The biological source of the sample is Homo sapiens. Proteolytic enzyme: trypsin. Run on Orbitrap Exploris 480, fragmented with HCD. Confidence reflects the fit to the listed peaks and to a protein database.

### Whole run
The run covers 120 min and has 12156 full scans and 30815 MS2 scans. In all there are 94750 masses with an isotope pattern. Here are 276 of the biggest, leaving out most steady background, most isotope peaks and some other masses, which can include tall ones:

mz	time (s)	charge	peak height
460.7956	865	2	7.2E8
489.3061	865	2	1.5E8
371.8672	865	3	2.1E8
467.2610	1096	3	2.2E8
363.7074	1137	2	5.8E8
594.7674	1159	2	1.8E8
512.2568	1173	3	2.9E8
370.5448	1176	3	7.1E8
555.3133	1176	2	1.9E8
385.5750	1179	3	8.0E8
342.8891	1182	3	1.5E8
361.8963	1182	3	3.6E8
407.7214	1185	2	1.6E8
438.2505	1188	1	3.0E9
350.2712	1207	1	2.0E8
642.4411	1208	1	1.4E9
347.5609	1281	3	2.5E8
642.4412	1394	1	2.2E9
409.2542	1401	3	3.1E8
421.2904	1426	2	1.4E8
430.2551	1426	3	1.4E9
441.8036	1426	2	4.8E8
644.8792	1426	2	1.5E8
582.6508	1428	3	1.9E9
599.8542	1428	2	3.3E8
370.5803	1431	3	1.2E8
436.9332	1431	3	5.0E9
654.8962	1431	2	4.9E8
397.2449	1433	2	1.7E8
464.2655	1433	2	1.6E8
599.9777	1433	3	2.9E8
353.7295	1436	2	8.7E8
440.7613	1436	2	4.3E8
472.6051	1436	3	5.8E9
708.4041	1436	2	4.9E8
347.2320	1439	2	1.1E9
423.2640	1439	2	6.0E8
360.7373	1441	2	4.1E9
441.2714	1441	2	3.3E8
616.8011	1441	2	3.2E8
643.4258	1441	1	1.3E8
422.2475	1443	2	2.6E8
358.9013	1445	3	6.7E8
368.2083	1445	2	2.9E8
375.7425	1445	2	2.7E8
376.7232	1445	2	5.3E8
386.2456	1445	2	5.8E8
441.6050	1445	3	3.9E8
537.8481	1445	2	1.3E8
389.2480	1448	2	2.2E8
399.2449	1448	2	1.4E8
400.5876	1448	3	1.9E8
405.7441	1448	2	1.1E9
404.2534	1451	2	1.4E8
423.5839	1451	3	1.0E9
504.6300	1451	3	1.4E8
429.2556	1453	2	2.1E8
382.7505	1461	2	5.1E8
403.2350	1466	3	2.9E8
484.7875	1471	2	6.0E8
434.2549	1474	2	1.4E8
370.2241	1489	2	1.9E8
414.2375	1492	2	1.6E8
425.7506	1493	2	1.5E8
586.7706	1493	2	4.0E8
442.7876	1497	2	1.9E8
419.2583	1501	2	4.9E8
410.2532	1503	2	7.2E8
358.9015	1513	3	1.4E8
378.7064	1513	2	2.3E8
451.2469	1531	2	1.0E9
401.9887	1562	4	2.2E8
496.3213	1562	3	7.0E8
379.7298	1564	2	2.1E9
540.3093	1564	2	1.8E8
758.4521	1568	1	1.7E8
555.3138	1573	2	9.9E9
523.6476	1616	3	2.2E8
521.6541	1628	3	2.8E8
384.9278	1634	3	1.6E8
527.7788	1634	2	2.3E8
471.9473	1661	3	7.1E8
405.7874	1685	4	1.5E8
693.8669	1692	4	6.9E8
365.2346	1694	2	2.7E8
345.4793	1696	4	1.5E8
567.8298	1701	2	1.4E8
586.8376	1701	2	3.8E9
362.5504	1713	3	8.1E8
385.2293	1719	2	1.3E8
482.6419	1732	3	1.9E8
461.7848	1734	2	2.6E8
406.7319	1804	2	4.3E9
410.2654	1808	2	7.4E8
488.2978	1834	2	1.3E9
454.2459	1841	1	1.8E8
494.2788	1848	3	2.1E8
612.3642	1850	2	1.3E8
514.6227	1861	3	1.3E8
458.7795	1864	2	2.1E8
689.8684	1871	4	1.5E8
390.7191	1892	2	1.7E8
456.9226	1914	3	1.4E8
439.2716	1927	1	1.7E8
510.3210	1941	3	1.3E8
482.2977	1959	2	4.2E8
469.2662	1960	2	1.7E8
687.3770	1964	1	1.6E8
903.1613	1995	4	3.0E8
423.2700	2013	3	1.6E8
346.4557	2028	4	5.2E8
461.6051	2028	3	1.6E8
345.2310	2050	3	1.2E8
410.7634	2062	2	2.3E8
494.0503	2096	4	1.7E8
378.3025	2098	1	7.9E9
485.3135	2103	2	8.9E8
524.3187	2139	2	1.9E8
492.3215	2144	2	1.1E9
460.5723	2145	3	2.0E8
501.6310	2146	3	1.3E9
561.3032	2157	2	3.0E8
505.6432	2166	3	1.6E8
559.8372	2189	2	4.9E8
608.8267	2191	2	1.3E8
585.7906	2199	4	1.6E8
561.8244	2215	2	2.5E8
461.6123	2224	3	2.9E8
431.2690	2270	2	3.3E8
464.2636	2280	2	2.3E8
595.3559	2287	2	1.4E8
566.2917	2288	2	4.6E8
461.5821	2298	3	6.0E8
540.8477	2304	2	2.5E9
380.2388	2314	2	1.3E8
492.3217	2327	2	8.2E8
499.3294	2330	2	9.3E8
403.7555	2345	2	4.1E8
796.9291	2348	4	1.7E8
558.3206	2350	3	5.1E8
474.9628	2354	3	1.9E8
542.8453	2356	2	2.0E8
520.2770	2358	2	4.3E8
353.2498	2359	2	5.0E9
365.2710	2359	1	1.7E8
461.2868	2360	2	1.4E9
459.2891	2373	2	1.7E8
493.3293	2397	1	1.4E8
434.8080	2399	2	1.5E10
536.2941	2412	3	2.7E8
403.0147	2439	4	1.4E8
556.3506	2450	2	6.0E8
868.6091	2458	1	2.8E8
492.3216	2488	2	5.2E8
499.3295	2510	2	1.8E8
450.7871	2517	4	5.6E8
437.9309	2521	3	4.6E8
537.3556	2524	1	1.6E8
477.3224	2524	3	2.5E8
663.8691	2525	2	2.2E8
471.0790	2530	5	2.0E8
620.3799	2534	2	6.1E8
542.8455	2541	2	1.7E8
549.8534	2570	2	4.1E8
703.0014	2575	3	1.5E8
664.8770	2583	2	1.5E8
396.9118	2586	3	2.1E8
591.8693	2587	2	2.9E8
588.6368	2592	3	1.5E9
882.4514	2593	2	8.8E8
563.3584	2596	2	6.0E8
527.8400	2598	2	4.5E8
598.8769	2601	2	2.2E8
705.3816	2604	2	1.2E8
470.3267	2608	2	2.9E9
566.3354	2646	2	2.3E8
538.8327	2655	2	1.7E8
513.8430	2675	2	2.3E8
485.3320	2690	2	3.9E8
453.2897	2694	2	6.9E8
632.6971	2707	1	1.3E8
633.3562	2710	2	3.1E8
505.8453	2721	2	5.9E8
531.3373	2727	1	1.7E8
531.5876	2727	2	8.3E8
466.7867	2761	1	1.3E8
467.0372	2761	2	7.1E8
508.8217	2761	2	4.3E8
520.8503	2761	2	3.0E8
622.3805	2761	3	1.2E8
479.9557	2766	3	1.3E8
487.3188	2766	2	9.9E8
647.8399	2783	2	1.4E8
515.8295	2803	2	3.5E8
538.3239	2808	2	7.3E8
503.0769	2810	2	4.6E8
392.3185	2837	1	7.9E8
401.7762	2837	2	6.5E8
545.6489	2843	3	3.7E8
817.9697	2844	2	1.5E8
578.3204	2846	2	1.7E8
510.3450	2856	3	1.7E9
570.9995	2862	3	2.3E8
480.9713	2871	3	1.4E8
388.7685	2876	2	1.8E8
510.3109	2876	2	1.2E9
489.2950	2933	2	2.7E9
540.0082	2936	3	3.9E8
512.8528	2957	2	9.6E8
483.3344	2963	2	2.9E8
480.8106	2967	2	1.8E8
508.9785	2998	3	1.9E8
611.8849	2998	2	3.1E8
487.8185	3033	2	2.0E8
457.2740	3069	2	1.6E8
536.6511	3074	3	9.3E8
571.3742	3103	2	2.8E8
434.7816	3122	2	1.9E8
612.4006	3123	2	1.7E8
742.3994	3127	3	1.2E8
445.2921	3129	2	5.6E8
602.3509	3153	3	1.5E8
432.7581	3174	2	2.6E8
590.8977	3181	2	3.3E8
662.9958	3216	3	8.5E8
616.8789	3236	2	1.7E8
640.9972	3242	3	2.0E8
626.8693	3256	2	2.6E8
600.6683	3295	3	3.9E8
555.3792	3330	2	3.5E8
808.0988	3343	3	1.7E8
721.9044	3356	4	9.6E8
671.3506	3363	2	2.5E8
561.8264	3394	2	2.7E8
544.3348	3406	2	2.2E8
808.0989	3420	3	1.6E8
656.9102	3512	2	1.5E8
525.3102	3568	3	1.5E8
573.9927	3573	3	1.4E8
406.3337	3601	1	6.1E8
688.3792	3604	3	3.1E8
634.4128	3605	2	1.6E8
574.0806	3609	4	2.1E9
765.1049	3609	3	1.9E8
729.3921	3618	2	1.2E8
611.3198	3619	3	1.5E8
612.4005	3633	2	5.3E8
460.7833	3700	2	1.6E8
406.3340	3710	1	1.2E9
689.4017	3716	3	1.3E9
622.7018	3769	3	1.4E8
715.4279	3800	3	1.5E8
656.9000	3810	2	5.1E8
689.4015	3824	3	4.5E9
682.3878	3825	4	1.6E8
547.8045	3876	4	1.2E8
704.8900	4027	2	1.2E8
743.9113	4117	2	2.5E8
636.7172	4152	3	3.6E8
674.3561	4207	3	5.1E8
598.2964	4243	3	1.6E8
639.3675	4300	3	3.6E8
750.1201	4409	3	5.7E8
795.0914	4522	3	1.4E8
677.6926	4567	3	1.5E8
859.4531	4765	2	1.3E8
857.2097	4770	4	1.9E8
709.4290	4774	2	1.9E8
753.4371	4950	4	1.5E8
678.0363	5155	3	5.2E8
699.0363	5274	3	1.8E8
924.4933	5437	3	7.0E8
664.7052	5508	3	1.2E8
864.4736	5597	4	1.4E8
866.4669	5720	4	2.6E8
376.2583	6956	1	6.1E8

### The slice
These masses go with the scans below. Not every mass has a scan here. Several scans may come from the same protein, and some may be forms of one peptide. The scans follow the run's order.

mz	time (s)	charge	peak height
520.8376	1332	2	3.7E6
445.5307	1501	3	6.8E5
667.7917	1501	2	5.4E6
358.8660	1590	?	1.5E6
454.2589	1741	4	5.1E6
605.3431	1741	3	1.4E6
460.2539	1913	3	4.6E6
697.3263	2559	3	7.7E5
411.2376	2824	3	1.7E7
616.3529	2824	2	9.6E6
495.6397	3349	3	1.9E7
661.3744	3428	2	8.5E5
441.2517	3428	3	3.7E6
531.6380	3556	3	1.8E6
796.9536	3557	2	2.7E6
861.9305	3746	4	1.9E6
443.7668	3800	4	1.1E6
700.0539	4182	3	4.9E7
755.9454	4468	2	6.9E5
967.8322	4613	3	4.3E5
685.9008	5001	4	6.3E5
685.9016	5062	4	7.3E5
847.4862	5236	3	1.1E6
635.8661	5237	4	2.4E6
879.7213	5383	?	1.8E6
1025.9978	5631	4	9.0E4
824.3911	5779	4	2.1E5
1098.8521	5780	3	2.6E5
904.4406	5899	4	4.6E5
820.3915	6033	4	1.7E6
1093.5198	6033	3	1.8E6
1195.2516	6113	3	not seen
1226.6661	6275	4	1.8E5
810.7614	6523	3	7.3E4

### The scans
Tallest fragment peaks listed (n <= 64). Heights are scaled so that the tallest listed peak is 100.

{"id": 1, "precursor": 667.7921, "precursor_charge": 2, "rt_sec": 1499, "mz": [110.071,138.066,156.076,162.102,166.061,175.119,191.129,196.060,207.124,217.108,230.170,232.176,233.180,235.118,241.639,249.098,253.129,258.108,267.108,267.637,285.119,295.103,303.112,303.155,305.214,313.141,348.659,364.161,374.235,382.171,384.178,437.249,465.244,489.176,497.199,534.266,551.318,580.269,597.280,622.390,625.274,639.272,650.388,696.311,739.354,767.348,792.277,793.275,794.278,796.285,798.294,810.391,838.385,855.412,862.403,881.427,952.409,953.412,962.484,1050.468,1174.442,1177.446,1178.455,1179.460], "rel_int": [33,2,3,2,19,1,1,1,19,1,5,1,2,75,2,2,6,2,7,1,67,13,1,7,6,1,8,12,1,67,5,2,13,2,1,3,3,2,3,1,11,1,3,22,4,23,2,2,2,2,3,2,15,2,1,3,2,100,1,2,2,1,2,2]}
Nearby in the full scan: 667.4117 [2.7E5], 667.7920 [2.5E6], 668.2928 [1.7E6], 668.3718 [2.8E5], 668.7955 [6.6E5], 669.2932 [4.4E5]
Best hit: (+304.21)-C(+57.02)C(+57.02)AAADPHE
Confidence: 0.99
Competing matches: nothing close
Protein: Albumin (ALB, P02768)
Peak annotations: immonium H (110.07), internal-PH-CO (207.12), internal-PH (235.12), internal-AAD (258.11), y2-H2O (267.11), y2 (285.12), internal-C(+57.02)AA (303.11), cleaved tag (305.21), y3-H2O (364.16), y3 (382.17), a1 (437.25), b1 (465.24), y4 (497.20), a2 (597.28), b2 (625.27), y6 (639.27), b3 (696.31), a4 (739.35), b4 (767.35), a5 (810.39), b5 (838.39), b6 (953.41), b7 (1050.47)

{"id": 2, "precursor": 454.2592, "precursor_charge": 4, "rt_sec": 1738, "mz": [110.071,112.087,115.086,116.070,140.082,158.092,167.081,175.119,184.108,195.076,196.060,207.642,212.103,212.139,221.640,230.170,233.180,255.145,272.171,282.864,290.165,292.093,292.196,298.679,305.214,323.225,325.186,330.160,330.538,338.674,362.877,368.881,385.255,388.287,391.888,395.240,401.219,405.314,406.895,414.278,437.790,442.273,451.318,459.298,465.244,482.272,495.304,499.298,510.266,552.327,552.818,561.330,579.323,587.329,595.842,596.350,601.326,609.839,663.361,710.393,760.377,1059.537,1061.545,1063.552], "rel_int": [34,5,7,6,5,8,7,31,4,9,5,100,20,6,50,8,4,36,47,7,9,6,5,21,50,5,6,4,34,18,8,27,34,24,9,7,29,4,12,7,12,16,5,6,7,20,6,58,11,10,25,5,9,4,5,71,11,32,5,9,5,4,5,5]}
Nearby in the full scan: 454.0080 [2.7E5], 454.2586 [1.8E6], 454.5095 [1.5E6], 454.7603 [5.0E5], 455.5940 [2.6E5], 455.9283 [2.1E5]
Best hit: (+304.21)-HK(+304.21)DDNPNLPR
Confidence: 0.99
Competing matches: nothing close
Protein: Albumin (ALB, P02768)
Peak annotations: immonium H (110.07), immonium R-NH3 (112.09), y1-NH3 (158.09), y1 (175.12), internal-NP-CO (184.11), internal-NP (212.10), b1++ (221.64), y2-NH3 (255.15), y2 (272.17), y5-NH3++ (290.17), b2+++ (292.20), y5++ (298.68), cleaved tag (305.21), internal-PNL (325.19), b3+++ (330.54), b4+++ (368.88), y3 (385.26), b5+++ (406.90), a1 (414.28), b2++ (437.79), b1 (442.27), y4-NH3 (482.27), b3++ (495.30), y4 (499.30), b4++ (552.82), y5-NH3 (579.32), y5 (596.35), b5-NH3++ (601.33), b5++ (609.84), internal-K(+304.21)DD (663.36), y6 (710.39)

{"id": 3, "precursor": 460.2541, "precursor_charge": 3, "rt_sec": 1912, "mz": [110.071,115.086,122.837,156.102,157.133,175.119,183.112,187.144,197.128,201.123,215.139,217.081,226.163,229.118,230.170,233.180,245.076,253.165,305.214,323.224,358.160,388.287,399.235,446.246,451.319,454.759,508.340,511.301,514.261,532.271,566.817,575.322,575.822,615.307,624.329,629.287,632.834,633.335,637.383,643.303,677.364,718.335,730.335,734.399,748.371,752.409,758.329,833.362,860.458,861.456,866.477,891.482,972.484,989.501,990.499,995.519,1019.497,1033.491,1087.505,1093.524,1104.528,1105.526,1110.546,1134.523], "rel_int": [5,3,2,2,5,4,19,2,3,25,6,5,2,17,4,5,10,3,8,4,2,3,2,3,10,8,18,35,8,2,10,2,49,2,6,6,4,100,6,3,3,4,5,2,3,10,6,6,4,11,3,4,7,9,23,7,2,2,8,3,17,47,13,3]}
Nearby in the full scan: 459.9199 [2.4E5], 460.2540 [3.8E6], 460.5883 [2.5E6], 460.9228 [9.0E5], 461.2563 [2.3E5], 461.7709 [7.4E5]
Best hit: LDELRDEGK(+304.21)
Confidence: 0.99
Competing matches: nothing close
Protein: Albumin (ALB, P02768)
Peak annotations: a2 (201.12), internal-DE-CO (217.08), y1++ (226.16), b2 (229.12), internal-DE (245.08), cleaved tag (305.21), b3 (358.16), internal-ELR (399.24), y5-NH3++ (446.25), y1 (451.32), y5++ (454.76), y2 (508.34), y6++ (511.30), internal-DELR (514.26), y7-H2O++ (566.82), y7++ (575.82), y8-H2O++ (624.33), y8++ (633.34), y3 (637.38), y4-H2O (734.40), y4 (752.41), y5-NH3 (891.48)

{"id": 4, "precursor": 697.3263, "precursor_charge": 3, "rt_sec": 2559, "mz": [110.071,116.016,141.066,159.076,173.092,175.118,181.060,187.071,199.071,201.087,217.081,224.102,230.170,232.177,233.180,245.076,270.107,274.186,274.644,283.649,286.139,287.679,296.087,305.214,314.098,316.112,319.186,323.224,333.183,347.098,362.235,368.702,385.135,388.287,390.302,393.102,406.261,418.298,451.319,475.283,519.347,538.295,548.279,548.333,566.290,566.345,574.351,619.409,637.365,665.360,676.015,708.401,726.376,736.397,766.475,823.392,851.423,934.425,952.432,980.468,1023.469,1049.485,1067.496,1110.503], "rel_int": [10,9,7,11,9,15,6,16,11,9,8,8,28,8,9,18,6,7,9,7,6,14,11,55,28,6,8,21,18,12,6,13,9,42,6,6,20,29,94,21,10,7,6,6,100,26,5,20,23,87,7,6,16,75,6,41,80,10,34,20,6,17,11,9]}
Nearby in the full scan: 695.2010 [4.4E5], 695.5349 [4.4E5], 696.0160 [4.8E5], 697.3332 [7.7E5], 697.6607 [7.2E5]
Best hit: (+304.21)-TC(+57.02)VADESAEN(-17.03)C(+57.02)DK(+304.21)
Confidence: 0.75
Competing matches: nothing close
Protein: Albumin (ALB, P02768), if the peptide is right
Peak annotations: internal-SA-H2O (141.07), internal-SA (159.08), internal-AE-CO (173.09), internal-AD (187.07), internal-ES-H2O (199.07), internal-AE (201.09), internal-ES (217.08), internal-DE (245.08), internal-VAD (286.14), cleaved tag (305.21), internal-ADE (316.11), internal-SAEN(-17.03) (385.14), b1 (406.26), y1 (451.32), a2 (538.30), b2-H2O (548.28), y2-H2O (548.33), b2 (566.29), y2 (566.35), a3 (637.37), b3 (665.36), a4 (708.40), y3 (726.38), b4 (736.40), y4 (823.39), b5 (851.42), y5-H2O (934.43), y5 (952.43), b6 (980.47), y6 (1023.47), b7-H2O (1049.49), b7 (1067.50), y7 (1110.50)

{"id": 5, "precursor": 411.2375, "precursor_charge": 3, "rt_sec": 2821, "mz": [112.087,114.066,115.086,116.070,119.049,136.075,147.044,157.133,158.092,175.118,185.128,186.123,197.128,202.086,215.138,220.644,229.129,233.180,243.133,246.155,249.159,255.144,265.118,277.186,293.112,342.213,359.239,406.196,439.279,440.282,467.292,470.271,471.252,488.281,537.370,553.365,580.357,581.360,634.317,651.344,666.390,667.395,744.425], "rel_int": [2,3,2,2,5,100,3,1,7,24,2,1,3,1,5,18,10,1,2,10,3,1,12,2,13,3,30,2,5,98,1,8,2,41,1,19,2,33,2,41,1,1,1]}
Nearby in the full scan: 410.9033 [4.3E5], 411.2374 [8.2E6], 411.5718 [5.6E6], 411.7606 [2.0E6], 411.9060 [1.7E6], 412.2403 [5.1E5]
Best hit: (+304.21)-YLYEIAR
Confidence: 0.99
Competing matches: nothing close
Protein: Albumin (ALB, P02768)
Peak annotations: immonium R-NH3 (112.09), immonium Y (136.08), internal-IA-CO (157.13), y1-NH3 (158.09), y1 (175.12), internal-IA (185.13), internal-EI-CO (215.14), y2-NH3 (229.13), internal-EI (243.13), y2 (246.16), internal-YE-CO (265.12), internal-YE (293.11), y3-NH3 (342.21), y3 (359.24), internal-LYE (406.20), a1 (440.28), y4-H2O (470.27), y4-NH3 (471.25), y4 (488.28), a2 (553.37), b2 (581.36), y5-NH3 (634.32), y5 (651.34), b3 (744.43)

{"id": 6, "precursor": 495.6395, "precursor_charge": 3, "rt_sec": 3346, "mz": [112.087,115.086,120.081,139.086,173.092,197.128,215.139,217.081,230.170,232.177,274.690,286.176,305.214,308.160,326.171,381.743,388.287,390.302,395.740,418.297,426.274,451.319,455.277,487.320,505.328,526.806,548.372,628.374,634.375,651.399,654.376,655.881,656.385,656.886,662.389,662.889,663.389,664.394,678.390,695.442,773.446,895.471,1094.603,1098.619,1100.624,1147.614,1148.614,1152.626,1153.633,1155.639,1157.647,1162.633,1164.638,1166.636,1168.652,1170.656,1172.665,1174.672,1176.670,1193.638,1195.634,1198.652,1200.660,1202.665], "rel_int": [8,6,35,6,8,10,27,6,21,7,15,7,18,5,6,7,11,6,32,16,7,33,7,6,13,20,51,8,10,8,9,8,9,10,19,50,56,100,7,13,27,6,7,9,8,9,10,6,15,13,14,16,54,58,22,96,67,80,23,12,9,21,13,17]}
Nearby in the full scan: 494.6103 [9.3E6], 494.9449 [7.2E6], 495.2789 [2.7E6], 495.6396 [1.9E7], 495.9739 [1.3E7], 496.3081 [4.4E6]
Best hit: (+304.21)-LSQ(+0.98)RFPK(+304.21)
Confidence: 0.99
Competing matches: nothing close
Protein: Albumin (ALB, P02768)
Peak annotations: immonium R-NH3 (112.09), immonium F (120.08), y2++ (274.69), cleaved tag (305.21), a1 (390.30), b4++ (395.74), b1 (418.30), y4++ (426.27), y1 (451.32), b2-H2O (487.32), b2 (505.33), y2 (548.37), b3 (634.38), y3 (695.44), b4-NH3 (773.45)

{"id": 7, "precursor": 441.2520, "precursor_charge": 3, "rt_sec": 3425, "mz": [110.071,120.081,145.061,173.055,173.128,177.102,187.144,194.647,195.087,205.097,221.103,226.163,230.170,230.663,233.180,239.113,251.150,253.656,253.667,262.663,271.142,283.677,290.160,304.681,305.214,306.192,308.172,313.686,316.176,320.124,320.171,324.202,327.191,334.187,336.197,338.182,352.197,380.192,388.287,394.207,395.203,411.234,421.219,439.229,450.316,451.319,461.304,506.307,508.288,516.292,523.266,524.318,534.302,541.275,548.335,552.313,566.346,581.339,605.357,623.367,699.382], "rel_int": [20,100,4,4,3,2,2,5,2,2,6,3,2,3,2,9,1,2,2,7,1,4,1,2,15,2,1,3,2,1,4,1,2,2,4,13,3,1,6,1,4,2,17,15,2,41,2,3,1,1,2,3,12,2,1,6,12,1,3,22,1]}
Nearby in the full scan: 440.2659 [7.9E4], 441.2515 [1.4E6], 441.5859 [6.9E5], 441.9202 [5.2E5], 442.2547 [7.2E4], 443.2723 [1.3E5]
Best hit: SLHTLFGDK(+304.21)
Confidence: 0.99
Competing matches: nothing close
Protein: Albumin (ALB, P02768)
Peak annotations: immonium H (110.07), immonium F (120.08), internal-GD-CO (145.06), internal-GD (173.06), a2 (173.13), internal-FG-CO (177.10), internal-FG (205.10), internal-HT-H2O (221.10), y1++ (226.16), internal-HT (239.11), internal-LH (251.15), y2++ (283.68), cleaved tag (305.21), internal-FGD (320.12), b3-H2O (320.17), internal-LHT-H2O (334.19), b3 (338.18), internal-LHT (352.20), a4 (411.23), b4-H2O (421.22), b4 (439.23), y1 (451.32), a5 (524.32), b5-H2O (534.30), y2-H2O (548.34), b5 (552.31), y2 (566.35), y3-H2O (605.36), y3 (623.37), b6 (699.38)

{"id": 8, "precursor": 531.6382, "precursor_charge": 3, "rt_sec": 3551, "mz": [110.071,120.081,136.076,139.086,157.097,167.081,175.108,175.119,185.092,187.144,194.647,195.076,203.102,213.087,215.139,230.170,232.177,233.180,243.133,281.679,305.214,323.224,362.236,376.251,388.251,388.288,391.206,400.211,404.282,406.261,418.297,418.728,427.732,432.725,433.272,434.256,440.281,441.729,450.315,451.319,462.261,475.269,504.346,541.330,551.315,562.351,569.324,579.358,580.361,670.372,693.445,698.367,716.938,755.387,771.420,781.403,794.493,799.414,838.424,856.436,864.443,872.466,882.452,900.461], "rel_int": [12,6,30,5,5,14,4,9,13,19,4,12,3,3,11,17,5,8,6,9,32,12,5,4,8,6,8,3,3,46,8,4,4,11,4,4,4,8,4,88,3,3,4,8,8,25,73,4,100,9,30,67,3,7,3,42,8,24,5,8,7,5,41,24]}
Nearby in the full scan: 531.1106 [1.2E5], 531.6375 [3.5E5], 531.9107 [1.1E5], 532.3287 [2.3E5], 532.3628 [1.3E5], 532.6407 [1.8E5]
Best hit: (+304.21)-TYETTLEK(+304.21)
Confidence: 0.99
Competing matches: nothing close
Protein: Albumin (ALB, P02768)
Peak annotations: immonium Y (136.08), internal-TT-CO (175.11), internal-TT-H2O (185.09), internal-TL-CO (187.14), internal-TT (203.10), internal-TL (215.14), internal-LE (243.13), y2-H2O++ (281.68), cleaved tag (305.21), b1 (406.26), y1 (451.32), a2 (541.33), b2-H2O (551.32), y2-H2O (562.35), b2 (569.32), y2 (580.36), a3 (670.37), y3 (693.45), b3 (698.37), a4 (771.42), b4-H2O (781.40), y4 (794.49), b4 (799.41), a5 (872.47), b5-H2O (882.45), b5 (900.46)

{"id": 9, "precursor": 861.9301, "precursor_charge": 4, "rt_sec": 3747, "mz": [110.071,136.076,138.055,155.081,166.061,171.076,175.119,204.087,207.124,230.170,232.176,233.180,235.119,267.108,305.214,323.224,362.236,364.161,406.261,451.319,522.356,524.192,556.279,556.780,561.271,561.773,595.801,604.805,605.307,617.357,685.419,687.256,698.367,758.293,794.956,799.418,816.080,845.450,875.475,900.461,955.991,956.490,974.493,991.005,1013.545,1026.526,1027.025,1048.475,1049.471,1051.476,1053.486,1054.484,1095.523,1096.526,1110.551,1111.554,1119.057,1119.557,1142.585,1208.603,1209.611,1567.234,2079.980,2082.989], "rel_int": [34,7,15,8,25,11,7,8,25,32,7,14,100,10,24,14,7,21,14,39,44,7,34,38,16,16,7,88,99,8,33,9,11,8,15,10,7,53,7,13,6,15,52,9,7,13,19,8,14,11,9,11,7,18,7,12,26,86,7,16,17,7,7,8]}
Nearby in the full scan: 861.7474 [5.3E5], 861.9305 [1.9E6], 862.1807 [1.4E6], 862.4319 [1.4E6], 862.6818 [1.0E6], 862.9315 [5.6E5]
Compared with scan 8, the neutral mass is about 1851.80 Da heavier. Shared peaks include that scan's b1, b3, b4, b5 and y1.
Best hit: (+304.21)-TYETTLE(+14.02)K(+304.21)C(+57.02)C(+57.02)AAADPHEC(+57.02)YAK(+304.21)
Confidence: 0.50
Competing matches: (+304.21)-TYETTLEK(+304.21)C(+57.02)C(+57.02)AAAD(+14.02)PHEC(+57.02)YAK(+304.21) - 0.35
Protein: Albumin (ALB, P02768)
Peak annotations for the leading candidate: immonium H (110.07), immonium Y (136.08), internal-PH-CO (207.12), internal-PH (235.12), internal-HE (267.11), cleaved tag (305.21), internal-PHE (364.16), b1 (406.26), y1 (451.32), y2 (522.36), internal-PHEC(+57.02) (524.19), y6++ (556.28), y6++ 13C (556.78), y7-H2O++ (595.80), y7++ (604.81), y7++ 13C (605.31), y3 (685.42), internal-PHEC(+57.02)Y (687.26), b3 (698.37), internal-PHEC(+57.02)YA (758.29), b8++ (794.96), b4 (799.42), y4 (845.45), b5 (900.46), y5-H2O (956.49), y5 (974.49), b6 (1013.55), b14-NH3++ (1110.55), y6 (1111.55), b14++ (1119.06), y7 (1208.60), y7 13C (1209.61)

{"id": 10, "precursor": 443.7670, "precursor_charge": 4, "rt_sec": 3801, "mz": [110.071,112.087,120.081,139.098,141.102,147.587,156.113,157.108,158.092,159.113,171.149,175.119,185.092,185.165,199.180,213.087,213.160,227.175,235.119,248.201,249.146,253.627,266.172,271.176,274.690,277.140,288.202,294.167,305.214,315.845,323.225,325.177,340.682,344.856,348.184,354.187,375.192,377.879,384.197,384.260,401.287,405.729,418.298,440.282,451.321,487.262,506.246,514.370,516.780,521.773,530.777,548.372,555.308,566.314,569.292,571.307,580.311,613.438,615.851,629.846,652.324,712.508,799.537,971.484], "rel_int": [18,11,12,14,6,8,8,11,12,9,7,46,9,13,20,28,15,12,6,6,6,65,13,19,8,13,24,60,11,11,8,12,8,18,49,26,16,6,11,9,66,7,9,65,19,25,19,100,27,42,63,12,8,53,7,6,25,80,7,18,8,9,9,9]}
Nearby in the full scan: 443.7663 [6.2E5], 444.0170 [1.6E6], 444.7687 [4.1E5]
Best hit: (+304.21)-RHPDYSVVLLLR
Confidence: 0.99
Competing matches: nothing close
Protein: Albumin (ALB, P02768)
Peak annotations: immonium H (110.07), immonium R-NH3 (112.09), y1-H2O (157.11), y1-NH3 (158.09), y1 (175.12), internal-PD-CO (185.09), internal-VL-CO (185.17), internal-LL-CO (199.18), internal-PD (213.09), internal-VL (213.16), internal-LL (227.18), internal-HP (235.12), y2-NH3 (271.18), y2 (288.20), cleaved tag (305.21), b5+++ (325.18), b6+++ (354.19), y3-NH3 (384.26), y3 (401.29), b4++ (405.73), b5++ (487.26), y4 (514.37), b6-H2O++ (521.77), b6++ (530.78), b7-H2O++ (571.31), b7++ (580.31), y5 (613.44), b8++ (629.85), y6 (712.51), y7 (799.54)

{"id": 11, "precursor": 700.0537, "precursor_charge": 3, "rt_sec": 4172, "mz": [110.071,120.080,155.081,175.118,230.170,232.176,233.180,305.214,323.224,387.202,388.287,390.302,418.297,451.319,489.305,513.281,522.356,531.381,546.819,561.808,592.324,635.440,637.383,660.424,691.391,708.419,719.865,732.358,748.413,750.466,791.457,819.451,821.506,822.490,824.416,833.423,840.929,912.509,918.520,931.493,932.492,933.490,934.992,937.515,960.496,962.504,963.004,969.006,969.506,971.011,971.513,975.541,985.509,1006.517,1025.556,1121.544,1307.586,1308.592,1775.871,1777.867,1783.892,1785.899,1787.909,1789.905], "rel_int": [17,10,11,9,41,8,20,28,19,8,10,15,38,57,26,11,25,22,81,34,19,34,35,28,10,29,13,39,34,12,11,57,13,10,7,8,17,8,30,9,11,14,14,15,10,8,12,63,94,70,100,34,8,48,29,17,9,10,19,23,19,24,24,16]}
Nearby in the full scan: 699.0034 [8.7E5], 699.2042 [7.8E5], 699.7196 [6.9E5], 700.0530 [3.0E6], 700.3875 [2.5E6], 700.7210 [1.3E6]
Best hit: (+304.21)-LLEC(+57.02)ADDRADLAK(+304.21)
Confidence: 0.99
Competing matches: nothing close
Protein: Albumin (ALB, P02768)
Peak annotations: cleaved tag (305.21), a1 (390.30), b1 (418.30), y1 (451.32), y6++ (489.31), y2 (522.36), b2 (531.38), y7++ (546.82), y3 (635.44), b3 (660.42), y10++ (719.87), b10++ (732.36), y4 (750.47), y5 (821.51), b12++ (824.42), y12++ (840.93), b6 (1006.52), b7 (1121.54)

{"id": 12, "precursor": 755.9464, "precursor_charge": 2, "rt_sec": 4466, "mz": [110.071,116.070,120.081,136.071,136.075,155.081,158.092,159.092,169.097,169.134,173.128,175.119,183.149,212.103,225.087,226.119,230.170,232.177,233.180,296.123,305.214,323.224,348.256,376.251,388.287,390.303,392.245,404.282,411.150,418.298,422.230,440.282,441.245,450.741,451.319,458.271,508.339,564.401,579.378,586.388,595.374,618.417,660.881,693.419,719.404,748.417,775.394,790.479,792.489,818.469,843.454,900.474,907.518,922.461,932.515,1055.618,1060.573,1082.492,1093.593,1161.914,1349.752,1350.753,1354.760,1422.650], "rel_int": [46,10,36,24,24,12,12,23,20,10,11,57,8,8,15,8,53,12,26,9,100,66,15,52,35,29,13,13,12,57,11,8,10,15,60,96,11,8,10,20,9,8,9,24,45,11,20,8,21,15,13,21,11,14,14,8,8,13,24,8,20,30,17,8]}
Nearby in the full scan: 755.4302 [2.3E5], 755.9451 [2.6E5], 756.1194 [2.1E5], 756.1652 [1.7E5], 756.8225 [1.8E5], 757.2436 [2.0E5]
Best hit: (+304.21)-IWDVNQK(+304.21)
Confidence: 0.99
Competing matches: nothing close
Protein: Interleukin-1 receptor antagonist protein (IL1RN, P18510)
Peak annotations: immonium W (159.09), cleaved tag (305.21), a1 (390.30), b1 (418.30), y1 (451.32), y2 (579.38), y3 (693.42), b3 (719.40), a4 (790.48), y4 (792.49), b4 (818.47), y5 (907.52), b5 (932.52), b6 (1060.57), y6 (1093.59)

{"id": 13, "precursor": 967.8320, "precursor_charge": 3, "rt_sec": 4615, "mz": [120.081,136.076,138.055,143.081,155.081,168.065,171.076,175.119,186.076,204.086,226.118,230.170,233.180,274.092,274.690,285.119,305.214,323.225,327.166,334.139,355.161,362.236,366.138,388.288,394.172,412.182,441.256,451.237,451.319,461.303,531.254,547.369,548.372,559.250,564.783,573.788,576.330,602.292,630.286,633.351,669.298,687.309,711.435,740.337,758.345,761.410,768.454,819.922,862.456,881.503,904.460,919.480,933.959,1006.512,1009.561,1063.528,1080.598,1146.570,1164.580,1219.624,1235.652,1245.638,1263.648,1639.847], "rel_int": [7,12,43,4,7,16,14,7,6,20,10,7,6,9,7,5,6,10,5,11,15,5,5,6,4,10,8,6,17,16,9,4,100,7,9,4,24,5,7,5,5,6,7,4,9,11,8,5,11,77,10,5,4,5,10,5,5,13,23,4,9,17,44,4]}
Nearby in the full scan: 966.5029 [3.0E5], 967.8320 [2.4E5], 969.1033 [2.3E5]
Best hit: (+304.21)-GVDGQTGSGTVPGAEGFAGAP(+15.99)GYPK(+304.21)
Confidence: 0.90
Competing matches: nothing close
Protein: EMILIN-2 (EMILIN2, Q9BXX0)
Peak annotations: immonium F (120.08), immonium Y (136.08), internal-P(+15.99)G-CO (143.08), internal-PG (155.08), internal-P(+15.99)G (171.08), internal-PGA (226.12), y2++ (274.69), cleaved tag (305.21), internal-EGF (334.14), internal-PGAE (355.16), b1 (362.24), internal-PGAEG (412.18), y5++ (441.26), y1 (451.32), b2 (461.30), y2 (548.37), internal-PGAEGF (559.25), b3 (576.33), b4 (633.35), y3 (711.44), b5 (761.41), y4 (768.45), y14++ (819.92), b6 (862.46), y5 (881.50), b7 (919.48), b8 (1006.51), y7 (1009.56), b9 (1063.53), y8 (1080.60), b10-H2O (1146.57), b10 (1164.58), a11 (1235.65), b11-H2O (1245.64), b11 (1263.65)

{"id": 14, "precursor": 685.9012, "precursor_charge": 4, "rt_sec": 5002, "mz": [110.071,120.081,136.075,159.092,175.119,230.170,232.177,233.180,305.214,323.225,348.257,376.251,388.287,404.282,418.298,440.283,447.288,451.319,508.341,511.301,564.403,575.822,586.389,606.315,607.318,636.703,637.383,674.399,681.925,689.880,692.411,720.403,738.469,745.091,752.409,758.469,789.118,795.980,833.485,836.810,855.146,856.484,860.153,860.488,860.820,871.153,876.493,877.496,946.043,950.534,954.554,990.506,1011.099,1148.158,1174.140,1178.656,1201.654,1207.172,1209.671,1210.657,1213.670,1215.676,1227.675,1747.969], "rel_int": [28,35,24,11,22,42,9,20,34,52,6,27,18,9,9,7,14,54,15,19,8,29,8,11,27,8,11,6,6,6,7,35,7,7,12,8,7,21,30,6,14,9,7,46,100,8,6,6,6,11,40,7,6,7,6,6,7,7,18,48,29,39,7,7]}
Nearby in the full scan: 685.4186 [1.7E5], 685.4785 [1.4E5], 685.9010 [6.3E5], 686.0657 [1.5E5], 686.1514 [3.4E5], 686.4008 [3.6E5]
Against scan 3, the neutral mass is about 1361.84 Da heavier. The peaks in common include scan 3's y1, y2, y3, y4, y6++ and y7++.
Best hit: (+304.21)-AAC(+57.02)LLPK(+304.21)LDELRDEGK(+304.21)
Confidence: 0.99
Competing matches: nothing close
Protein: Albumin (ALB, P02768)
Peak annotations: cleaved tag (305.21), a1 (348.26), b1 (376.25), b2 (447.29), y1 (451.32), y2 (508.34), y6++ (511.30), y7++ (575.82), b3 (607.32), y11+++ (636.70), y3 (637.38), y12+++ (674.40), b7++ (681.93), y9++ (689.88), a4 (692.41), b4 (720.40), b8++ (738.47), b14+++ (745.09), y4 (752.41), internal-PK(+304.21)LD (758.47), y15+++ (789.12), b9++ (795.98), b5 (833.49), y11-NH3++ (946.04), y11++ (954.55), y12++ (1011.10)

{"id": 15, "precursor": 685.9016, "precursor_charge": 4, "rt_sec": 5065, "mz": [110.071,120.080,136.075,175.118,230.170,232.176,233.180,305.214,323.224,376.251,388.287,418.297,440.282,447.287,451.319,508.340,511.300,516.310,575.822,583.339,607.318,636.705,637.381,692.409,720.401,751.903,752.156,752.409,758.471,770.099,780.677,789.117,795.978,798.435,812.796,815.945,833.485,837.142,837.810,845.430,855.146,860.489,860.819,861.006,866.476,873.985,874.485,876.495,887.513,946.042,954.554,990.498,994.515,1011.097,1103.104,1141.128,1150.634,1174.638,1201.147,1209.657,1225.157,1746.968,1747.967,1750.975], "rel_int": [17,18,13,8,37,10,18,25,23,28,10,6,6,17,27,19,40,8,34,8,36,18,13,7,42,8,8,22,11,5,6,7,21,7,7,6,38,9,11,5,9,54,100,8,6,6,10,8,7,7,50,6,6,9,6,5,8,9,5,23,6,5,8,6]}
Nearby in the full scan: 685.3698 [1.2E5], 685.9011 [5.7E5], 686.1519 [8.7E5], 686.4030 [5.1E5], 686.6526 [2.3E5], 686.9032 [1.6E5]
The same precursor as scan 14. The peaks in common include scan 14's y3, y4, y6++, y7++, y11++, y11+++, y12++ and y15+++.
Best hit: (+304.21)-AAC(+57.02)LLPK(+304.21)LDELRDEGK(+304.21)
Confidence: 0.99
Competing matches: nothing close
Protein: Albumin (ALB, P02768)
Peak annotations: cleaved tag (305.21), b1 (376.25), b2 (447.29), y1 (451.32), y2 (508.34), y6++ (511.30), y7++ (575.82), b3 (607.32), y11+++ (636.71), y3 (637.38), a4 (692.41), b4 (720.40), y4 (752.41), internal-PK(+304.21)LD (758.47), y15+++ (789.12), b9++ (795.98), b5 (833.49), internal-PK(+304.21)LDE (887.51), y11-NH3++ (946.04), y11++ (954.55), y12++ (1011.10), y7 (1150.63)

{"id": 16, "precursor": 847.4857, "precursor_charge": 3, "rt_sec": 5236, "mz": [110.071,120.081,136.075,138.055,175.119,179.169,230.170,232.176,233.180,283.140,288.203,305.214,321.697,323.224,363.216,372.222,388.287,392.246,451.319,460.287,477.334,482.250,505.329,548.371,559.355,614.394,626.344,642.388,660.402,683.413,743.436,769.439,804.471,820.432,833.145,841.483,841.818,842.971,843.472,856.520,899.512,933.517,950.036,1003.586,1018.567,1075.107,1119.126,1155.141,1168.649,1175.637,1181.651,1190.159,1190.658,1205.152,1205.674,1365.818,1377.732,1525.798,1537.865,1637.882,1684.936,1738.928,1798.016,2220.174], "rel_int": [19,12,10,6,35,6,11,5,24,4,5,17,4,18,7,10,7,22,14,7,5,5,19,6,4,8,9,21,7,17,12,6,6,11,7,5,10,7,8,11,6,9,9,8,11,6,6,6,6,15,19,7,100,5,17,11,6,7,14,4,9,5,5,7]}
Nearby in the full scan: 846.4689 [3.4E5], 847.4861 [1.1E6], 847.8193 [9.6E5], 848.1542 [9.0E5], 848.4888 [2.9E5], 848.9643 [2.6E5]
Best hit: (+304.21)-SLHTLFGDK(+304.21)LC(+57.02)TVATLR
Confidence: 0.99
Competing matches: nothing close
Protein: Albumin (ALB, P02768)
Peak annotations: immonium H (110.07), immonium F (120.08), y1 (175.12), y2 (288.20), cleaved tag (305.21), b3++ (321.70), b4-H2O++ (363.22), b4++ (372.22), b1 (392.25), y4 (460.29), a2 (477.33), b2 (505.33), y5 (559.36), a3 (614.39), b3 (642.39), y6 (660.40), y9++ (683.41), b4 (743.44), y11++ (769.44), b9++ (804.47), y7 (820.43), precursor-H2O+++ (841.48), precursor-NH3+++ (841.82), y12++ (842.97), y12++ 13C (843.47), b5 (856.52), y13++ (899.51), y8 (933.52), y14++ (950.04), b6 (1003.59), y15++ (1018.57), y16++ (1075.11), b8 (1175.64), y9 (1365.82), y11 (1537.87), y12 (1684.94), y13 (1798.02)

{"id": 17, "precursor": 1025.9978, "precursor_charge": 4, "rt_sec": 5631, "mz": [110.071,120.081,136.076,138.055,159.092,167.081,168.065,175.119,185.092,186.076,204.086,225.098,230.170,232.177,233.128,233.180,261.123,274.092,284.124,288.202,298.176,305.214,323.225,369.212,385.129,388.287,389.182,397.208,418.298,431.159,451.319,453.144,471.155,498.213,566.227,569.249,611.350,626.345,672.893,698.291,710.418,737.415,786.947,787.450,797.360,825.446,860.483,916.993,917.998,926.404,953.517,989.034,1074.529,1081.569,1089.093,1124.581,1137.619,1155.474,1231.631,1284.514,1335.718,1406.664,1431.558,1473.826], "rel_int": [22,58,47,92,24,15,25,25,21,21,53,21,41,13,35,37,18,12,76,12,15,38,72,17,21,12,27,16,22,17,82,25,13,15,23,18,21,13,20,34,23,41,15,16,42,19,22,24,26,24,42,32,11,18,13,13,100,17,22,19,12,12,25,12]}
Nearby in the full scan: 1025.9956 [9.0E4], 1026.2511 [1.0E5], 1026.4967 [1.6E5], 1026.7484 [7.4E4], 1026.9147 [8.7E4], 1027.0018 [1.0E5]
Best hit: SHC(+57.02)IAEVENDEM(+15.99)PADLPSLAADFVESK(+304.21)DVC(+57.02)K(+304.21)
Confidence: 0.98
Competing matches: nothing close
Protein: Albumin (ALB, P02768)
Peak annotations: immonium H (110.07), immonium F (120.08), internal-PS-H2O (167.08), internal-PS (185.09), b2 (225.10), internal-PAD (284.12), internal-LPS (298.18), cleaved tag (305.21), internal-PSLA (369.21), b3 (385.13), internal-PADL (397.21), internal-M(+15.99)PAD (431.16), y1 (451.32), b4 (498.21), b5 (569.25), y2 (611.35), y6++ (672.89), b6 (698.29), y3 (710.42), y7++ (737.42), y8++ (786.95), y8++ 13C (787.45), b7 (797.36), y4 (825.45), y9++ (860.48), y10++ (918.00), b8 (926.40), y11++ (953.52), y12++ (989.03), y14++ (1089.09), y15++ (1137.62), b10 (1155.47), b11 (1284.51), y19++ (1335.72), b12 (1431.56), y7 (1473.83)

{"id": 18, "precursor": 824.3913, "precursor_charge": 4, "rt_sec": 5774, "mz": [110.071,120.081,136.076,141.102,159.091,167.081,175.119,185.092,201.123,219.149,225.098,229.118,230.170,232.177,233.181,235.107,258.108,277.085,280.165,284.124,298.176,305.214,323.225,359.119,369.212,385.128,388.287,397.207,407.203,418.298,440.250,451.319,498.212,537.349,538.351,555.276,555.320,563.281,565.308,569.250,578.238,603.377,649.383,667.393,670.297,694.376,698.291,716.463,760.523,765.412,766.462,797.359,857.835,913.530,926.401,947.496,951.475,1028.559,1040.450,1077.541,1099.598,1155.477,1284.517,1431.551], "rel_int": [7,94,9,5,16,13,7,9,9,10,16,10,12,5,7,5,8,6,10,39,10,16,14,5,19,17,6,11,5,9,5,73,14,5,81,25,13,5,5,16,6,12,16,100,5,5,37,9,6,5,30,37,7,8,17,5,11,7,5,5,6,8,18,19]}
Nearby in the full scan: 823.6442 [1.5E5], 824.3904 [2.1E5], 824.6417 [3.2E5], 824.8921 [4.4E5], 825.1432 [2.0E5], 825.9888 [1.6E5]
Against scan 17, this peptide measures about 806.43 Da lighter. Shared peaks include scan 17's b5, b6, b7, b8, b10, b11, b12 and y1. Moved by the same mass: that scan's y7 to 667.39 (y3 here).
Best hit: SHC(+57.02)IAEVENDEM(+15.99)PADLPSLAADFVESK(+304.21)
Confidence: 0.95
Competing matches: nothing close
Protein: Albumin (ALB, P02768)
Peak annotations: immonium H (110.07), immonium F (120.08), internal-PS-H2O (167.08), internal-PS (185.09), internal-SL (201.12), b2 (225.10), internal-EV (229.12), internal-AAD (258.11), internal-EM(+15.99) (277.09), internal-LPS-H2O (280.17), internal-PAD (284.12), internal-LPS (298.18), cleaved tag (305.21), internal-END (359.12), internal-PSLA (369.21), b3 (385.13), internal-PADL (397.21), internal-PSLAA (440.25), y1 (451.32), b4 (498.21), y2 (538.35), internal-PSLAAD (555.28), b5 (569.25), b10++ (578.24), y3-H2O (649.38), y3 (667.39), a6 (670.30), b6 (698.29), y4 (766.46), b7 (797.36), b15++ (857.84), y5 (913.53), b8 (926.40), y6 (1028.56), b9 (1040.45), y7 (1099.60), b10 (1155.48), b11 (1284.52), b12 (1431.55)

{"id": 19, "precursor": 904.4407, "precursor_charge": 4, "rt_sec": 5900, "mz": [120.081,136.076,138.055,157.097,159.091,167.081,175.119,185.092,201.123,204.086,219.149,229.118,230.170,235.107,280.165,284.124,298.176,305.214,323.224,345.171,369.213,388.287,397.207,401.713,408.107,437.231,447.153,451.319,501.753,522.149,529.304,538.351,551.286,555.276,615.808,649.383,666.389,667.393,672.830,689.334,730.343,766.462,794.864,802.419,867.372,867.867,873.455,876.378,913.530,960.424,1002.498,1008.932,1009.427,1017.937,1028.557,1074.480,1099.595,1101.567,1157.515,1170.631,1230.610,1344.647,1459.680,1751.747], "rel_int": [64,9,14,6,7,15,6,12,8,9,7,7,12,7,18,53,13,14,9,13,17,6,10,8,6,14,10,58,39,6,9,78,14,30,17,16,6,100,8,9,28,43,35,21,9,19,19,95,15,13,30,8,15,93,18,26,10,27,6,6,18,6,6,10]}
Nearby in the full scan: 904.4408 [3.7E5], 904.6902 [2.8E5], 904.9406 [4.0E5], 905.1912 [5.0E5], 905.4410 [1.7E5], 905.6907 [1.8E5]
Against scan 18, this peptide measures about 320.20 Da heavier. Shared peaks include scan 18's y1, y2, y3, y4, y5, y6 and y7. Shifted by that mass, divided by the ion's charge: that scan's b12 to 1751.75, b15++ to 1017.94.
Best hit: (+304.21)-SHC(+57.02)IAEVENDEM(+31.99)PADLPSLAADFVESK(+304.21)
Confidence: 0.90
Competing matches: nothing close
Protein: Albumin (ALB, P02768)
Peak annotations: immonium F (120.08), internal-PS-CO (157.10), internal-PS-H2O (167.08), internal-PS (185.09), internal-SL (201.12), internal-EV (229.12), internal-LPS-H2O (280.17), internal-PAD (284.12), internal-LPS (298.18), cleaved tag (305.21), b3++ (345.17), internal-PSLA (369.21), internal-PADL (397.21), b4++ (401.71), internal-DEM(+31.99) (408.11), b5++ (437.23), internal-M(+31.99)PAD (447.15), y1 (451.32), b6++ (501.75), internal-NDEM(+31.99) (522.15), b2 (529.30), y2 (538.35), b7++ (551.29), internal-PSLAAD (555.28), b8++ (615.81), y3-H2O (649.38), y3 (667.39), b9++ (672.83), b3 (689.33), b10++ (730.34), y4 (766.46), b11++ (794.86), b4 (802.42), b12-H2O++ (867.37), b12-NH3++ (867.87), b5 (873.46), b12++ (876.38), y5 (913.53), b14++ (960.42), b6 (1002.50), b15-H2O++ (1008.93), b15-NH3++ (1009.43), b15++ (1017.94), y6 (1028.56), b16++ (1074.48), y7 (1099.60), b7 (1101.57), b18-H2O++ (1157.52), y8 (1170.63), b8 (1230.61), b9 (1344.65), b10 (1459.68), b12 (1751.75)

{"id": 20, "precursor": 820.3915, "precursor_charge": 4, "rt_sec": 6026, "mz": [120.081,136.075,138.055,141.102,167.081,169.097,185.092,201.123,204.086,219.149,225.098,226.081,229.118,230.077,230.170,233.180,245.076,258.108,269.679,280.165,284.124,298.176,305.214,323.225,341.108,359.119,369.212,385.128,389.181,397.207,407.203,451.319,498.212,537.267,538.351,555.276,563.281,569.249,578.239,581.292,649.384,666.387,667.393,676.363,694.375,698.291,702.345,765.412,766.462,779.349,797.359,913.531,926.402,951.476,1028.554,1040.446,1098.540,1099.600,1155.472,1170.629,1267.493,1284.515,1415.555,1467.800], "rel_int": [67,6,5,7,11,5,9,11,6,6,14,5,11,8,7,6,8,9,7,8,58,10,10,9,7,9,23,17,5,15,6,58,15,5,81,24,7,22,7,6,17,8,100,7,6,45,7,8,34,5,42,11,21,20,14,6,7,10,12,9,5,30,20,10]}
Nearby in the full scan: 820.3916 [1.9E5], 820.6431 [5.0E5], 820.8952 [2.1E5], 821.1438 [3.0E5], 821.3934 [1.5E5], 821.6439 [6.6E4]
Relative to scan 18, this peptide measures about 16.00 Da lighter. The peaks in common include that scan's b11, y1, y2, y3, y4, y5, y6 and y7. Shifted by that mass: scan 18's b12 to 1415.56.
Best hit: SHC(+57.02)IAEVENDEMPADLPSLAADFVESK(+304.21)
Confidence: 0.99
Competing matches: nothing close
Protein: Albumin (ALB, P02768)
Peak annotations: immonium F (120.08), internal-PA-CO (141.10), internal-PS-H2O (167.08), internal-PA (169.10), internal-PS (185.09), internal-SL (201.12), b2 (225.10), internal-EV (229.12), internal-ND (230.08), internal-DE (245.08), internal-AAD (258.11), y2++ (269.68), internal-LPS-H2O (280.17), internal-PAD (284.12), internal-LPS (298.18), cleaved tag (305.21), internal-END-H2O (341.11), internal-END (359.12), internal-PSLA (369.21), b3 (385.13), internal-PADL (397.21), y1 (451.32), b4 (498.21), y2 (538.35), internal-PSLAAD (555.28), b5 (569.25), b10++ (578.24), internal-PADLPS (581.29), y3-H2O (649.38), y3 (667.39), b6 (698.29), y4 (766.46), b7-H2O (779.35), b7 (797.36), y5 (913.53), b8 (926.40), y6 (1028.55), b9 (1040.45), y7 (1099.60), b10 (1155.47), y8 (1170.63), b11-NH3 (1267.49), b11 (1284.52), b12 (1415.56), y11 (1467.80)

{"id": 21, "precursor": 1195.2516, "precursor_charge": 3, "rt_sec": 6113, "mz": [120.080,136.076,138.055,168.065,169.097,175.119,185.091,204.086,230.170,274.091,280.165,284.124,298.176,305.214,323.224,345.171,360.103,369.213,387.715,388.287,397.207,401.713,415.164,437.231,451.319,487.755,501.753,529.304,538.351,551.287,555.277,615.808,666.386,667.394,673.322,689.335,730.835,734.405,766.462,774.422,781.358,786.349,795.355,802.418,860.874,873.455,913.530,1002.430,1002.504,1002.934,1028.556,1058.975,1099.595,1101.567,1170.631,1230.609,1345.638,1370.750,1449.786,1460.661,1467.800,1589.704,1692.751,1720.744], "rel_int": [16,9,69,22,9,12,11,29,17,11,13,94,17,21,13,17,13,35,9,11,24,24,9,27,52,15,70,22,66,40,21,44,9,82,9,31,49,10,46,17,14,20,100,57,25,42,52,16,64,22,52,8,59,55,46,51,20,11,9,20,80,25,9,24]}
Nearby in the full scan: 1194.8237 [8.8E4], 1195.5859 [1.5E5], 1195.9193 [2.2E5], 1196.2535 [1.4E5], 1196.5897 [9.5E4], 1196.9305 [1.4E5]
Against scan 20, this peptide measures about 305.20 Da heavier. Shared peaks include that scan's y2, y3, y4, y5, y6, y7, y8 and y11. Shifted by that mass, divided by the ion's charge: that scan's b9 to 1345.64, b10 to 1460.66, b10++ to 730.84, b11 to 1589.70, b12 to 1720.74.
Best hit: (+304.21)-SHC(+57.02)IAEVEN(+0.98)DEMPADLPSLAADFVESK(+304.21)
Confidence: 0.99
Competing matches: nothing close
Protein: Albumin (ALB, P02768)
Peak annotations: immonium F (120.08), internal-PA (169.10), internal-PS (185.09), internal-LPS-H2O (280.17), internal-PAD (284.12), internal-LPS (298.18), cleaved tag (305.21), b3++ (345.17), internal-EN(+0.98)D (360.10), internal-PSLA (369.21), internal-PADL (397.21), b4++ (401.71), internal-MPAD (415.16), b5++ (437.23), y1 (451.32), b6++ (501.75), b2 (529.30), y2 (538.35), b7++ (551.29), internal-PSLAAD (555.28), b8++ (615.81), y3 (667.39), b9++ (673.32), b3 (689.34), b10++ (730.84), y11++ (734.41), y4 (766.46), a4 (774.42), b11-H2O++ (786.35), b11++ (795.36), b4 (802.42), b12++ (860.87), b5 (873.46), y5 (913.53), b15++ (1002.43), b6 (1002.50), b15++ 13C (1002.93), y6 (1028.56), b16++ (1058.98), y7 (1099.60), b7 (1101.57), y8 (1170.63), b8 (1230.61), b9 (1345.64), y10 (1370.75), y11-H2O (1449.79), b10 (1460.66), y11 (1467.80), b11 (1589.70), a12 (1692.75), b12 (1720.74)

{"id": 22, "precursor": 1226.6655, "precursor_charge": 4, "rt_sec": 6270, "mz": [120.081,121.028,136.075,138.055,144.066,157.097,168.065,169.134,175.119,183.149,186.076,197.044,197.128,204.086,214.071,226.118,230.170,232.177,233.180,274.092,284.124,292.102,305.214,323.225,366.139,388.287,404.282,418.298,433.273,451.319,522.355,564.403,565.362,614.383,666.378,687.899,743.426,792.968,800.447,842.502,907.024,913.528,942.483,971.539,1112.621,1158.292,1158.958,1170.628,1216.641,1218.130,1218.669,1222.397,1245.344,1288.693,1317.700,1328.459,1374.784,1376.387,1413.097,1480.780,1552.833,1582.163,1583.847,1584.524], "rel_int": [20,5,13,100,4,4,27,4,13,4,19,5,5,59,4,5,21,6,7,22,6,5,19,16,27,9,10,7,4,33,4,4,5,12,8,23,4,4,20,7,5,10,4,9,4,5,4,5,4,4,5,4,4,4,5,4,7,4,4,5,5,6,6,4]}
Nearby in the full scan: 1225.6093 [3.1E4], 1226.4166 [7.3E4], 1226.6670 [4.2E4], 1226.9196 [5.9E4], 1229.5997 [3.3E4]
Best hit: (+304.21)-VFDEFK(+304.21)PLVEEPQNLIK(+304.21)QN(+0.98)C(+57.02)ELFEQLGEYK(+304.21) at M+2
Confidence: 0.35
Competing matches: (+304.21)-VFDEFK(+304.21)PLVEEPQN(+0.98)LIK(+304.21)QNC(+57.02)ELFEQLGEYK(+304.21) at M+2 - 0.35; (+304.21)-VFDEFK(+304.21)PLVEEPQNLIK(+304.21)Q(+0.98)NC(+57.02)ELFEQLGEYK(+304.21) at M+2 - 0.10; (+304.21)-VFDEFK(+304.21)PLVEEPQ(+0.98)NLIK(+304.21)QNC(+57.02)ELFEQLGEYK(+304.21) at M+2 - 0.10
Protein: Albumin (ALB, P02768)
Peak annotations for the leading candidate: immonium F (120.08), immonium Y (136.08), cleaved tag (305.21), b1 (404.28), y1 (451.32), y2 (614.38), b3 (666.38), b6++ (687.90), y3 (743.43), b8++ (792.97), y4 (800.45), b9++ (842.50), b10++ (907.02), y5 (913.53), b5 (942.48), b11++ (971.54), y7 (1170.63), y8 (1317.70), b6 (1374.78), y19++ (1480.78)

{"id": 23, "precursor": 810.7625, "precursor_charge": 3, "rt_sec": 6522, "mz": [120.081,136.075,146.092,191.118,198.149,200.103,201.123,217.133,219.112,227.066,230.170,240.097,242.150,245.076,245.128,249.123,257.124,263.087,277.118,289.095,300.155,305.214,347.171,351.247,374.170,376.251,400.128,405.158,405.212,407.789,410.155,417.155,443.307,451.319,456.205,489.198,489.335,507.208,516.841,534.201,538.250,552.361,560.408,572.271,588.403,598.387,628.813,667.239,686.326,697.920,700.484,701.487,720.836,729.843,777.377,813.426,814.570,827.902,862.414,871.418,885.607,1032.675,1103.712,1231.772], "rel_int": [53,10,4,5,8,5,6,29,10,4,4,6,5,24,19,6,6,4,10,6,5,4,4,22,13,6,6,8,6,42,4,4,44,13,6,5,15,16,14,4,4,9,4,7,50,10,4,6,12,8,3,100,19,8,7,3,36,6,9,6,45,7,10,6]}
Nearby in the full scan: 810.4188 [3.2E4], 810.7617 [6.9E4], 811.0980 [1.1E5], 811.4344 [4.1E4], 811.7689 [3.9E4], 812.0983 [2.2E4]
Best hit: (+304.21)-ALVLIAFAQYLQQC(+57.02)PFED
Confidence: 0.99
Competing matches: nothing close
Protein: Albumin (ALB, P02768)
Peak annotations: immonium F (120.08), immonium Y (136.08), internal-AF-CO (191.12), internal-AQ (200.10), internal-PF-CO (217.13), internal-AF (219.11), internal-LQ (242.15), y2-H2O (245.08), internal-PF (245.13), internal-FE-CO (249.12), internal-QQ (257.12), y2 (263.09), internal-FE (277.12), internal-QC(+57.02) (289.10), cleaved tag (305.21), internal-FAQ (347.17), internal-PFE (374.17), b1 (376.25), internal-C(+57.02)PF (405.16), internal-QYL (405.21), y3 (410.16), internal-QQC(+57.02) (417.16), y4-H2O (489.20), b2 (489.34), y4 (507.21), internal-C(+57.02)PFE (534.20), a3 (560.41), b3 (588.40), y5 (667.24), b4 (701.49), b5 (814.57), b6 (885.61), b7 (1032.68), b8 (1103.71), b9 (1231.77)

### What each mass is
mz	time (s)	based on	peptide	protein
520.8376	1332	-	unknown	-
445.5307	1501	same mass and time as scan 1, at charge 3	(+304.21)-C(+57.02)C(+57.02)AAADPHE	ALB
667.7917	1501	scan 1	(+304.21)-C(+57.02)C(+57.02)AAADPHE	ALB
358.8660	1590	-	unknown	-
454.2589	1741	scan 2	(+304.21)-HK(+304.21)DDNPNLPR	ALB
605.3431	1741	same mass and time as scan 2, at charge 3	(+304.21)-HK(+304.21)DDNPNLPR	ALB
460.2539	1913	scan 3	LDELRDEGK(+304.21)	ALB
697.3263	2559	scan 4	(+304.21)-TC(+57.02)VADESAEN(-17.03)C(+57.02)DK(+304.21) (uncertain)	ALB, if the peptide is right
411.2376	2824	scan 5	(+304.21)-YLYEIAR	ALB
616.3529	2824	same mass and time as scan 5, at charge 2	(+304.21)-YLYEIAR	ALB
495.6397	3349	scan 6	(+304.21)-LSQ(+0.98)RFPK(+304.21)	ALB
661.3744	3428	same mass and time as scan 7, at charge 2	SLHTLFGDK(+304.21)	ALB
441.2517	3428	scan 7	SLHTLFGDK(+304.21)	ALB
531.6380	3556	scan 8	(+304.21)-TYETTLEK(+304.21)	ALB
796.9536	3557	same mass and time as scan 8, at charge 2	(+304.21)-TYETTLEK(+304.21)	ALB
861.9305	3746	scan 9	(+304.21)-TYETTLE(+14.02)K(+304.21)C(+57.02)C(+57.02)AAADPHEC(+57.02)YAK(+304.21) (site uncertain)	ALB
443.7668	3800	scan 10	(+304.21)-RHPDYSVVLLLR	ALB
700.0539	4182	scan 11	(+304.21)-LLEC(+57.02)ADDRADLAK(+304.21)	ALB
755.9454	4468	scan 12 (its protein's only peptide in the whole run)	(+304.21)-IWDVNQK(+304.21)	IL1RN (rests on one peptide)
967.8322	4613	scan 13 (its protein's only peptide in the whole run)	(+304.21)-GVDGQTGSGTVPGAEGFAGAP(+15.99)GYPK(+304.21)	EMILIN2 (rests on one peptide)
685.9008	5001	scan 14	(+304.21)-AAC(+57.02)LLPK(+304.21)LDELRDEGK(+304.21)	ALB
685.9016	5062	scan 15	(+304.21)-AAC(+57.02)LLPK(+304.21)LDELRDEGK(+304.21)	ALB
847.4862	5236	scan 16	(+304.21)-SLHTLFGDK(+304.21)LC(+57.02)TVATLR	ALB
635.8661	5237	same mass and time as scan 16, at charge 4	(+304.21)-SLHTLFGDK(+304.21)LC(+57.02)TVATLR	ALB
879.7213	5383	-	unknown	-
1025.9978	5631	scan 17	SHC(+57.02)IAEVENDEM(+15.99)PADLPSLAADFVESK(+304.21)DVC(+57.02)K(+304.21)	ALB
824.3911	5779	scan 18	SHC(+57.02)IAEVENDEM(+15.99)PADLPSLAADFVESK(+304.21)	ALB
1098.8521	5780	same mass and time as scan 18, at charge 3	SHC(+57.02)IAEVENDEM(+15.99)PADLPSLAADFVESK(+304.21)	ALB
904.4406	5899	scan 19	(+304.21)-SHC(+57.02)IAEVENDEM(+31.99)PADLPSLAADFVESK(+304.21)	ALB
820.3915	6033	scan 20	SHC(+57.02)IAEVENDEMPADLPSLAADFVESK(+304.21)	ALB
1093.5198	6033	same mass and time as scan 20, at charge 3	SHC(+57.02)IAEVENDEMPADLPSLAADFVESK(+304.21)	ALB
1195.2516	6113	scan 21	(+304.21)-SHC(+57.02)IAEVEN(+0.98)DEMPADLPSLAADFVESK(+304.21)	ALB
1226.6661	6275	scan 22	(+304.21)-VFDEFK(+304.21)PLVEEPQNLIK(+304.21)QN(+0.98)C(+57.02)ELFEQLGEYK(+304.21) at M+2 (uncertain)	ALB
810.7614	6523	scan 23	(+304.21)-ALVLIAFAQYLQQC(+57.02)PFED	ALB

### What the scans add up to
- Scans 1, 2, 3, 5, 6, 7, 8, 9, 10, 11, 14, 15, 16, 17, 18, 19, 20, 21, 22 and 23: 16 peptides of Albumin (ALB, P02768). These scans cover residues 45-62, 89-105, 129-138, 162-168, 199-214, 243-249, 274-286, 311-341, 361-372 and 376-426 of its 609 residues. Scan 4 may belong here too.